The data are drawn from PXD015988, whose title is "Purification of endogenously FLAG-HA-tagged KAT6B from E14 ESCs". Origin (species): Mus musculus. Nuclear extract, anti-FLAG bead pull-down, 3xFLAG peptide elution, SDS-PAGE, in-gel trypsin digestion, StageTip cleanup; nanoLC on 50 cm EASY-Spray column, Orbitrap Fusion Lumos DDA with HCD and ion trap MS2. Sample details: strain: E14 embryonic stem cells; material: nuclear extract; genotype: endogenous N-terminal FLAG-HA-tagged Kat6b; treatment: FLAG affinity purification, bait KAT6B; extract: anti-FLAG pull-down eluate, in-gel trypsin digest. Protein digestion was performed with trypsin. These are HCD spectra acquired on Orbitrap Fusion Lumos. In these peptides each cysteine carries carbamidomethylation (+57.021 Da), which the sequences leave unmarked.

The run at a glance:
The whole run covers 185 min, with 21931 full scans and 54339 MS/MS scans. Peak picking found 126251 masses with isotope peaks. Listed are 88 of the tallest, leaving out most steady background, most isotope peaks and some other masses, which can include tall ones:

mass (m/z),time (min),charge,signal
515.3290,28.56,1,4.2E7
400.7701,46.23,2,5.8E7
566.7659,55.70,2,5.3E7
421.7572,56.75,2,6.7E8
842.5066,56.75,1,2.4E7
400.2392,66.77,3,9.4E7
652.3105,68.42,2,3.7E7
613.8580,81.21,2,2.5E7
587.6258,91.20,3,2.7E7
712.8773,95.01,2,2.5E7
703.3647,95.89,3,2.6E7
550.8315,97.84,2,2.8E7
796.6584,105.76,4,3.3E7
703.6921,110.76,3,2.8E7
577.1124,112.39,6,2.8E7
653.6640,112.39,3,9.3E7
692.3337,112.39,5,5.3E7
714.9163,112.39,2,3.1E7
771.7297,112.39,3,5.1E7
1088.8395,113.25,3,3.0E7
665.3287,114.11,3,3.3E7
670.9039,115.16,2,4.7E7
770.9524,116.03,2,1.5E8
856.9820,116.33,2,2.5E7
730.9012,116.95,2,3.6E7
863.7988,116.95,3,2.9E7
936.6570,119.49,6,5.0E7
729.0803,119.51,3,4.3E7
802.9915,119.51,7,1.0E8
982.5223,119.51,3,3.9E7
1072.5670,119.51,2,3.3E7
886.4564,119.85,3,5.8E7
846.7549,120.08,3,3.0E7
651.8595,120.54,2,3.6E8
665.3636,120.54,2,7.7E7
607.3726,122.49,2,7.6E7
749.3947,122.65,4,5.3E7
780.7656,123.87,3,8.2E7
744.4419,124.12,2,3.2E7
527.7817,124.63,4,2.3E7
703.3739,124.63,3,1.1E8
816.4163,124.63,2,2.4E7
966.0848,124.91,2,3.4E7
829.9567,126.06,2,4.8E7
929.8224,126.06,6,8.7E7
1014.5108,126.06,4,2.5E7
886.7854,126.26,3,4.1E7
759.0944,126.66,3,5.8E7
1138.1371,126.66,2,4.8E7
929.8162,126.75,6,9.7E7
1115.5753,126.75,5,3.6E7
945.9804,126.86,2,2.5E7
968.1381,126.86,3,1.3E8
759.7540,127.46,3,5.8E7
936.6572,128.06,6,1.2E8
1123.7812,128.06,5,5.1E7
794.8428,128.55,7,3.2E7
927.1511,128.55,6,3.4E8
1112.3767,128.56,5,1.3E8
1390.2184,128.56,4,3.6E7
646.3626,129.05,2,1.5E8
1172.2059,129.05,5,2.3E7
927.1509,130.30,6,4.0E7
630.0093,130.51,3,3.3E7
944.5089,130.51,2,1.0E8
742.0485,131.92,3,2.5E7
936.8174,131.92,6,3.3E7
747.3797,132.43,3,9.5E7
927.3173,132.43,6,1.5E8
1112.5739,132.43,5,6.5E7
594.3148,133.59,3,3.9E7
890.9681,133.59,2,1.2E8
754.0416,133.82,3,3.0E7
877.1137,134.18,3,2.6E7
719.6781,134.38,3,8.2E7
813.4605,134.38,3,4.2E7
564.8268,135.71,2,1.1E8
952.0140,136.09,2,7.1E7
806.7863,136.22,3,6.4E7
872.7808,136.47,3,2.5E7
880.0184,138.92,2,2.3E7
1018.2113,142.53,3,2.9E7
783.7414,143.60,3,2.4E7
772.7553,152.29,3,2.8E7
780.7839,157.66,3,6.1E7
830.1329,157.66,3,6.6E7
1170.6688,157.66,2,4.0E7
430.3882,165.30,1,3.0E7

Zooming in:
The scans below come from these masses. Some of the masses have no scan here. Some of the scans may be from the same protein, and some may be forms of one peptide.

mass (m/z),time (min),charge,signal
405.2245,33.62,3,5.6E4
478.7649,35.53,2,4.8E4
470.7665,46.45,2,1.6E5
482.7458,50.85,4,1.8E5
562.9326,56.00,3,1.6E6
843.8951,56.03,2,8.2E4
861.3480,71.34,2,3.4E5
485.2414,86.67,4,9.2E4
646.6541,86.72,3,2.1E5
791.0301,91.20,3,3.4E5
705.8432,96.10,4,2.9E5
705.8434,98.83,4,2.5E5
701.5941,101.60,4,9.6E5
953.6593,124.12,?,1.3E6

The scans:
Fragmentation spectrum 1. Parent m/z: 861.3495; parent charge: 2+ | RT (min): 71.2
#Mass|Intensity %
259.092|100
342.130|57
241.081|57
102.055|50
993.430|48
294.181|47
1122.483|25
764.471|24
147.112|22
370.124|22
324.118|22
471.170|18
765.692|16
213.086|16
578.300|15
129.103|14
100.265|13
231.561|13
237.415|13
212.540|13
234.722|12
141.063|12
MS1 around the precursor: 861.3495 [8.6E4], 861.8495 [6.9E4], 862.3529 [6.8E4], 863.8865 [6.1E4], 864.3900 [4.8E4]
Candidate peptides:
1. [Gln->pyro-Glu]-QTEEEEGEDNHFFK (confidence 0.99)
From: Histone acetyltransferase KAT6B (Kat6b, Q8BRB7)
Fragment matches: {"E immonium": 102.06, "y1-H2O": 129.10, "y1": 147.11, "b2": 213.09, "EE-H2O internal": 241.08, "EE internal": 259.09, "y2": 294.18, "b3-H2O": 324.12, "b3": 342.13, "b4": 471.17, "y8": 993.43, "y9": 1122.48}

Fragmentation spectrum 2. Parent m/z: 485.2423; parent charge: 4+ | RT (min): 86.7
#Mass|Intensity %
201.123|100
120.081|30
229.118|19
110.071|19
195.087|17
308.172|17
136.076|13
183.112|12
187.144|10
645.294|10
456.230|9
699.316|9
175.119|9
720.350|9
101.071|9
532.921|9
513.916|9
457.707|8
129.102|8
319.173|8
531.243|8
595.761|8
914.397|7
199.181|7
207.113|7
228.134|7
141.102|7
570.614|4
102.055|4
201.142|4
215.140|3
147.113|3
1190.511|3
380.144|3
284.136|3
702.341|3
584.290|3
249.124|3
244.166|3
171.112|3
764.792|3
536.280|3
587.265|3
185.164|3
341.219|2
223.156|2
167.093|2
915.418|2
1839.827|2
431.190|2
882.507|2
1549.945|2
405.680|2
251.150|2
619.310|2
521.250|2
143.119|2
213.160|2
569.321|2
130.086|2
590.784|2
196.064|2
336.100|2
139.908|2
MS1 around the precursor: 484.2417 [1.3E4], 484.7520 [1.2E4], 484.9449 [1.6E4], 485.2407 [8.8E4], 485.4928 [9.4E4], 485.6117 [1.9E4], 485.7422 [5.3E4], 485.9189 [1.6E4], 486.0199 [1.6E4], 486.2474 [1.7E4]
Candidate peptides:
1. DLIGHIVEFSQDQHGSR (confidence 0.99)
From: Pumilio homolog 2 (Pum2, Q80U58)
Fragment matches: {"Q immonium": 101.07, "E immonium": 102.06, "H immonium": 110.07, "F immonium": 120.08, "IG-CO internal": 143.12, "GH-CO internal": 167.09, "IG internal": 171.11, "y1": 175.12, "IV-CO internal": 185.16, "GH internal": 195.09, "a2": 201.12, "IV internal": 213.16, "HI-CO internal": 223.16, "b2": 229.12, "HI internal": 251.15, "y5-NH3++": 284.14, "IGH internal": 308.17, "y3": 319.17, "y7-NH3++": 405.68, "y4": 456.23, "y8++": 457.71, "y13+++": 513.92, "y9++": 531.24, "y14+++": 532.92, "b5": 536.28, "y15+++": 570.61, "y5": 584.29, "y10++": 595.76, "y11++": 645.29, "y6": 699.32, "y8": 914.40, "y10": 1190.51}

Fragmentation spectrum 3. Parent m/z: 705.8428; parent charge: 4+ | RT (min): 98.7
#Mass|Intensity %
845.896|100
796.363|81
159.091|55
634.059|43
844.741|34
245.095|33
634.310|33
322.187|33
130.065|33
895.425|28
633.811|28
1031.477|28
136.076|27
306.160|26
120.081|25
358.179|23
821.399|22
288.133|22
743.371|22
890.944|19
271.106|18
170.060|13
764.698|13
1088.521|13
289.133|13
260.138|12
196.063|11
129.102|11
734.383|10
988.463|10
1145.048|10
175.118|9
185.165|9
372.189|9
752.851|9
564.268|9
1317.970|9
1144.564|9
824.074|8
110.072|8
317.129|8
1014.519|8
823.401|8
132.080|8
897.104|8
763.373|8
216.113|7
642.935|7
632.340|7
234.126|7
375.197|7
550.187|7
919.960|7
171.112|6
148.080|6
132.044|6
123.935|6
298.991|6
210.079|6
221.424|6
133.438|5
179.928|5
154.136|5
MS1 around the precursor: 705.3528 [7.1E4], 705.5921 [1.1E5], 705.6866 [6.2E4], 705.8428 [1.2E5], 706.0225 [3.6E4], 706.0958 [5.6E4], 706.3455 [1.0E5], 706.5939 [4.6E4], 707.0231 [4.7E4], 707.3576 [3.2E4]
Candidate peptides:
1. WTPM[Oxidation]LISNAVVSEEEREAEKEAER as its M+1 isotope (confidence 0.85)
2. anything else (confidence 0.15)
From: Histone acetyltransferase KAT6B (Kat6b, Q8BRB7)
Fragment matches: {"W immonium": 159.09, "AV internal": 171.11, "y1": 175.12, "PM[Oxidation] internal": 245.10, "a2": 260.14, "b2": 288.13, "y3-NH3": 358.18, "y6-H2O++": 372.19, "y3": 375.20, "y14+++": 564.27, "y5": 632.34, "y22++++": 633.81, "y22++++ 13C": 634.06, "y22++++ 13C2": 634.31, "y6-H2O": 743.37, "y12++": 752.85, "y20+++": 763.37, "y13++": 796.36, "y22+++": 844.74, "y14++": 845.90, "y15++": 895.43, "y18++": 1031.48, "y20++": 1144.56}

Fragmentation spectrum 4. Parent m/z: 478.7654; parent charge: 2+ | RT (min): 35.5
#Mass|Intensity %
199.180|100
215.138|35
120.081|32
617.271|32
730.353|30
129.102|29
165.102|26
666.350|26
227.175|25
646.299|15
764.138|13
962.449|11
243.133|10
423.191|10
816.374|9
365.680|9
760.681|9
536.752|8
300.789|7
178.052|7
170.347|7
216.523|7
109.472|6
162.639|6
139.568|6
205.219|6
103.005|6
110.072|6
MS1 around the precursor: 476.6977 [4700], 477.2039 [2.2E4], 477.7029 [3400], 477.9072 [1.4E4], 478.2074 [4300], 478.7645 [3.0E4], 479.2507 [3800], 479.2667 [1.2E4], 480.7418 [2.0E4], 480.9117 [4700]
Candidate peptides:
1. LILGHM[Oxidation]EK (confidence 0.90)
From: Histone acetyltransferase KAT6B (Kat6b, Q8BRB7)
Fragment matches: {"H immonium": 110.07, "y1-H2O": 129.10, "a2": 199.18, "b2": 227.18, "y6++": 365.68, "y3": 423.19, "y5": 617.27, "y6": 730.35}

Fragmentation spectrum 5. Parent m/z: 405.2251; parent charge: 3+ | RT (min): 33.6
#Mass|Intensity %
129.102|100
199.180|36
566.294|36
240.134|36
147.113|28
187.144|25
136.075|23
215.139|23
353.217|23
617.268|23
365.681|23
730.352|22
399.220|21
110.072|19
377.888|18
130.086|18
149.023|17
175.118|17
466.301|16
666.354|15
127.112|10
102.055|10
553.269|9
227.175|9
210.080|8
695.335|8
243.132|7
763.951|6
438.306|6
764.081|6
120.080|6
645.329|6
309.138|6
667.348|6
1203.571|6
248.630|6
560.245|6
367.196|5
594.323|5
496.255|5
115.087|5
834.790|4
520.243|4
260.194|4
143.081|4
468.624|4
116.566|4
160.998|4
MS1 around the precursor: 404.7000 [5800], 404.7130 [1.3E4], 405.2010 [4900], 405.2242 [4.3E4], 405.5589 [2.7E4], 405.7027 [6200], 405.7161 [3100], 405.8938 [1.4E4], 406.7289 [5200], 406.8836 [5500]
Against scan 4, this peptide measures about 257.14 Da heavier. Shared peaks include scan 4's y5, y6 and y6++.
Candidate peptides:
1. EKLILGHM[Oxidation]EK (confidence 0.90)
From: Histone acetyltransferase KAT6B (Kat6b, Q8BRB7)
Fragment matches: {"a1": 102.06, "H immonium": 110.07, "y1-H2O": 129.10, "y1-NH3": 130.09, "y1": 147.11, "b2-H2O": 240.13, "y5++": 309.14, "b3-H2O": 353.22, "y6++": 365.68, "prec-H2O+++": 399.22, "b4-H2O": 466.30, "y5-CH4SO": 553.27, "y4": 560.25, "y5": 617.27, "y6-CH4SO": 666.35, "y6": 730.35}

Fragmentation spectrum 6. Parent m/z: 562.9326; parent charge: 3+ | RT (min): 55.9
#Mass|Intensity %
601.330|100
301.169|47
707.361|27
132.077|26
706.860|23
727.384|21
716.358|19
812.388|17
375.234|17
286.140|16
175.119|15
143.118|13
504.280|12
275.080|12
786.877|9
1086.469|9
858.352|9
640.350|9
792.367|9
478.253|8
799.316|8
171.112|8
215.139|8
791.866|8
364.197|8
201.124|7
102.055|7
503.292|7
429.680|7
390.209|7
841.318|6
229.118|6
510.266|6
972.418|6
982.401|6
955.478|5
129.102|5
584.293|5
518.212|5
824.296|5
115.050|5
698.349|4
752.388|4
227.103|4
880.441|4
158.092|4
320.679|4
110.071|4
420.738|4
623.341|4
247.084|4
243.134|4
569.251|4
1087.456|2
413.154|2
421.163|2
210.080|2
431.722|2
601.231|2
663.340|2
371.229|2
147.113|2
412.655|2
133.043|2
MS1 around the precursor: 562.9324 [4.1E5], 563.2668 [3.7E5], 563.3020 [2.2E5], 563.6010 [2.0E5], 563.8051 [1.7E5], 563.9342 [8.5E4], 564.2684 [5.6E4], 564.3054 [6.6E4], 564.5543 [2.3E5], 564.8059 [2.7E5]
Candidate peptides:
1. NCSRPNELDPESLR (confidence 0.99)
From: Histone acetyltransferase KAT6B (Kat6b, Q8BRB7)
Fragment matches: {"E immonium": 102.06, "C(cam) immonium": 133.04, "y1-NH3": 158.09, "y1": 175.12, "SL internal": 201.12, "EL-CO internal": 215.14, "PE internal": 227.10, "LD internal": 229.12, "EL internal": 243.13, "a2": 247.08, "b2": 275.08, "y5++": 301.17, "y3": 375.23, "b7-NH3++": 421.16, "b7++": 429.68, "y4": 504.28, "b4": 518.21, "y5": 601.33, "y11++": 663.34, "y6-H2O": 698.35, "y12++": 706.86, "y12++ 13C": 707.36, "y6": 716.36, "y13++": 786.88, "b7-NH3": 841.32, "b7": 858.35, "b9": 1086.47}

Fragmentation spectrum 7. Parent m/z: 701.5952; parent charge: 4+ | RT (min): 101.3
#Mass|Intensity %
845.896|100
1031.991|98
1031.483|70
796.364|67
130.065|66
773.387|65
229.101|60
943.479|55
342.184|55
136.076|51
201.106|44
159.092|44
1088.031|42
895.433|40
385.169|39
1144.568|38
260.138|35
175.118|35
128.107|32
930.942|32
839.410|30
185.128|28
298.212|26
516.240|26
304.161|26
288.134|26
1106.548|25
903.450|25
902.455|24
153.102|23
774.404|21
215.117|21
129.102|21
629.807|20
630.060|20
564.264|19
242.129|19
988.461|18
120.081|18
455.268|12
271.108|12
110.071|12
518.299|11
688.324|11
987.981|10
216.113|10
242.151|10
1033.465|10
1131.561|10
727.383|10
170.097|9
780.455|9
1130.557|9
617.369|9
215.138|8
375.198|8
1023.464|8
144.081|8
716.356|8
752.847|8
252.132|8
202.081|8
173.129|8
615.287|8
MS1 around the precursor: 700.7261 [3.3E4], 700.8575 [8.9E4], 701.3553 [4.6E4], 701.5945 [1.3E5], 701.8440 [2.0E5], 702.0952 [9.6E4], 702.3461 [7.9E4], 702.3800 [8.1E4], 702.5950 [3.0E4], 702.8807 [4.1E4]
Candidate peptides:
1. WTPMLISNAVVSEEEREAEKEAER (confidence 0.99)
From: Histone acetyltransferase KAT6B (Kat6b, Q8BRB7)
Fragment matches: {"W immonium": 159.09, "y1": 175.12, "PM-CO internal": 201.11, "SN internal": 202.08, "PM internal": 229.10, "a2": 260.14, "b2": 288.13, "y2": 304.16, "PML internal": 342.18, "y3": 375.20, "PMLI internal": 455.27, "y14+++": 564.26, "y10-NH3++": 615.29, "y22++++": 629.81, "y22++++ 13C": 630.06, "y11++": 688.32, "y12++": 752.85, "y13++": 796.36, "y22+++": 839.41, "y14++": 845.90, "y15++": 895.43, "y16++": 930.94, "b8": 943.48, "y17++": 987.98, "y18++": 1031.48, "y18++ 13C": 1031.99, "y19++": 1088.03, "y20++": 1144.57}
Likely co-fragmented peptide: LALYGLGSIPDER (2+, m/z 702.38): b2 185.13, b3 298.21, y4 516.24, b5 518.30, y6 716.36, y10 1106.55

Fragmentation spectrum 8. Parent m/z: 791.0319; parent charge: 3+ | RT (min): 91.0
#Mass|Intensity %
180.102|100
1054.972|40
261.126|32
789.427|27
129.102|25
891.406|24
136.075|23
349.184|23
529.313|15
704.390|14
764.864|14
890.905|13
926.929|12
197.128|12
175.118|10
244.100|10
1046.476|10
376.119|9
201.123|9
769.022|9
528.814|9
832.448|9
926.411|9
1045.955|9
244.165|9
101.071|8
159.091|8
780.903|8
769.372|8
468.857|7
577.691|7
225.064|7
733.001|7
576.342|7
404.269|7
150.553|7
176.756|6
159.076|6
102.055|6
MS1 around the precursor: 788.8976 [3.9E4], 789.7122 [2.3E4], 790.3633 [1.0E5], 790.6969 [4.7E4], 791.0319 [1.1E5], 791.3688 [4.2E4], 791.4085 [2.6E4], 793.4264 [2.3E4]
Candidate peptides:
1. LM[Oxidation]EQASCWEKEEQEILSSR as its M+2 isotope (confidence 0.90)
From: Histone acetyltransferase KAT6B (Kat6b, Q8BRB7)
Fragment matches: {"Q immonium": 101.07, "E immonium": 102.06, "W immonium": 159.09, "y1": 175.12, "b2-CH4SO": 197.13, "b2": 261.13, "y3": 349.18, "y6": 704.39, "prec-CH4SO+++": 769.02, "y7": 832.45, "y14++": 890.91, "y14++ 13C": 891.41, "b17-NH3++": 1045.96, "y17++": 1054.97}

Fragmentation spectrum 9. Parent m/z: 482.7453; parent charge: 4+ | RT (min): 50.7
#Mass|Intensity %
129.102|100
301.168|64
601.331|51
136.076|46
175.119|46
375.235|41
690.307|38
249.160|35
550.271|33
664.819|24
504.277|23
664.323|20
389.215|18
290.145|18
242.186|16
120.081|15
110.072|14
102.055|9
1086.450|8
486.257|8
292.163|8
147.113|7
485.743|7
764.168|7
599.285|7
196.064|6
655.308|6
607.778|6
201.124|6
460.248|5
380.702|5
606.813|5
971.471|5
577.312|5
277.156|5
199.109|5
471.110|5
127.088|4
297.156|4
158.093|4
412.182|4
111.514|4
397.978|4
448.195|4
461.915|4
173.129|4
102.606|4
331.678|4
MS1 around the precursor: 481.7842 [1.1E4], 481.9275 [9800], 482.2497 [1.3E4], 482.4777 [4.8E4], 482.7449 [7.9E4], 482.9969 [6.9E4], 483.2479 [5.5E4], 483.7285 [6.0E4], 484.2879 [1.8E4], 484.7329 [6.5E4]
Relative to scan 6, the neutral mass is about 241.18 Da heavier. Shared peaks include that scan's y1, y3, y4, y5 and y5++. Moved by the same mass, divided by the ion's charge: scan 6's b7++ to 550.27 (b9++ here).
Candidate peptides:
1. LKNCSRPNELDPESLR (confidence 0.99)
From: Histone acetyltransferase KAT6B (Kat6b, Q8BRB7)
Fragment matches: {"E immonium": 102.06, "y1-NH3": 158.09, "SL-CO internal": 173.13, "y1": 175.12, "SL internal": 201.12, "b2": 242.19, "y5-H2O++": 292.16, "y5++": 301.17, "y3": 375.24, "b8++": 485.74, "y4": 504.28, "b9++": 550.27, "y5": 601.33, "b10++": 606.81, "b11++": 664.32, "b11++ 13C": 664.82}

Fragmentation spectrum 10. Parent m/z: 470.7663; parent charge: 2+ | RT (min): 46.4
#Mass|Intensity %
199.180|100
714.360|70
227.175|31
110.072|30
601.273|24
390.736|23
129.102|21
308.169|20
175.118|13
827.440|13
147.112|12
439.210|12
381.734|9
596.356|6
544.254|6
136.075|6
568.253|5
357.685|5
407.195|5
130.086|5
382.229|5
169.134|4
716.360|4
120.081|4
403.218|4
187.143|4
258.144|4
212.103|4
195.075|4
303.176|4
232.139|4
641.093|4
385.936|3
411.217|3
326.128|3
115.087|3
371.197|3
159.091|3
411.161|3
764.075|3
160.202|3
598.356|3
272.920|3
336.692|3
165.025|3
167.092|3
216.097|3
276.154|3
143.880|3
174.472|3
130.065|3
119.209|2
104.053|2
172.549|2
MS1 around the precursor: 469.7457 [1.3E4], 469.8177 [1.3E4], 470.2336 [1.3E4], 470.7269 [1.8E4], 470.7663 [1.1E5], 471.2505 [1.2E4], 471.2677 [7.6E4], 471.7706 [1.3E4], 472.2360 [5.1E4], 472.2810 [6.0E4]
Relative to scan 4, this peptide measures about 16.00 Da lighter. The peaks in common include scan 4's b2. Shifted by that mass, divided by the ion's charge: scan 4's y3 to 407.20, y5 to 601.27, y6 to 714.36, y6++ to 357.69.
Candidate peptides:
1. LILGHMEK (confidence 0.99)
From: Histone acetyltransferase KAT6B (Kat6b, Q8BRB7)
Fragment matches: {"M immonium": 104.05, "H immonium": 110.07, "y1-H2O": 129.10, "y1-NH3": 130.09, "y1": 147.11, "a2": 199.18, "b2": 227.18, "y2-H2O": 258.14, "y2": 276.15, "LGH internal": 308.17, "GHM internal": 326.13, "y6++": 357.69, "y3": 407.20, "LGHM internal": 439.21, "y4": 544.25, "y5": 601.27, "y6": 714.36, "y7": 827.44}

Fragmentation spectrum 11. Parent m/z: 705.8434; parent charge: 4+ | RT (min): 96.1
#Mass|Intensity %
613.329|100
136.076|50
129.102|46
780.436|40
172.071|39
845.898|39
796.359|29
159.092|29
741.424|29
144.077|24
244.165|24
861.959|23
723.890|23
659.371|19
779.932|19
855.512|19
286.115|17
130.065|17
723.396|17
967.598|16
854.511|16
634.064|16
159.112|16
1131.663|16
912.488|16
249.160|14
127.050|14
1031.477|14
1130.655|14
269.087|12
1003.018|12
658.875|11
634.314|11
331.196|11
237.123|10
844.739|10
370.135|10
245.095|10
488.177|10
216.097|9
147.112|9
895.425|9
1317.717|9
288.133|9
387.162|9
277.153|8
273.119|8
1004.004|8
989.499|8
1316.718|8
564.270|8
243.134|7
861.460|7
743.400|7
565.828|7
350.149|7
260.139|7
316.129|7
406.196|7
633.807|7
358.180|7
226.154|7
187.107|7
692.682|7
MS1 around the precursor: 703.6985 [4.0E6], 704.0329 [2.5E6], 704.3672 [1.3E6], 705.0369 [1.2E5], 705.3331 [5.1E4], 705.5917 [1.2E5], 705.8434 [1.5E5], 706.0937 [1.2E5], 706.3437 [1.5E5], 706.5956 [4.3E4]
Candidate peptides:
1. WTPM[Oxidation]LISNAVVSEEEREAEKEAER as its M+1 isotope (confidence 0.60)
2. anything else (confidence 0.40)
From: Histone acetyltransferase KAT6B (Kat6b, Q8BRB7), if the peptide is right
Fragment matches: {"W immonium": 159.09, "a2": 260.14, "b2": 288.13, "y14+++": 564.27, "y22++++": 633.81, "y13++": 796.36, "y22+++": 844.74, "y14++": 845.90, "y15++": 895.43, "y18++": 1031.48}

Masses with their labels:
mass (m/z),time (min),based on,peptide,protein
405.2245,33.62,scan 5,EKLILGHM[Oxidation]EK,Kat6b
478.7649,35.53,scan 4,LILGHM[Oxidation]EK,Kat6b
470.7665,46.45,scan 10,LILGHMEK,Kat6b
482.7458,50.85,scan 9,LKNCSRPNELDPESLR,Kat6b
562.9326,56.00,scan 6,NCSRPNELDPESLR,Kat6b
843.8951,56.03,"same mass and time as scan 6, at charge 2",NCSRPNELDPESLR,Kat6b
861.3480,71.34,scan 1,[Gln->pyro-Glu]-QTEEEEGEDNHFFK,Kat6b
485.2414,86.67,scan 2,DLIGHIVEFSQDQHGSR,Pum2
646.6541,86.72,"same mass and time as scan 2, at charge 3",DLIGHIVEFSQDQHGSR,Pum2
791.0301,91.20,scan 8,LM[Oxidation]EQASCWEKEEQEILSSR as its M+2 isotope,Kat6b
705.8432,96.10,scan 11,WTPM[Oxidation]LISNAVVSEEEREAEKEAER as its M+1 isotope (uncertain),"Kat6b, if the peptide is right"
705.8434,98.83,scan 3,WTPM[Oxidation]LISNAVVSEEEREAEKEAER as its M+1 isotope,Kat6b
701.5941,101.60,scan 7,WTPMLISNAVVSEEEREAEKEAER,Kat6b
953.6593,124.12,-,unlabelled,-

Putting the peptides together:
- Scans 1, 3, 4, 5, 6, 7, 8, 9 and 10: 7 peptides of Histone acetyltransferase KAT6B (Kat6b, Q8BRB7). These scans cover residues 779-847 and 1006-1019 of its 1872 residues. Scan 11 may belong here too.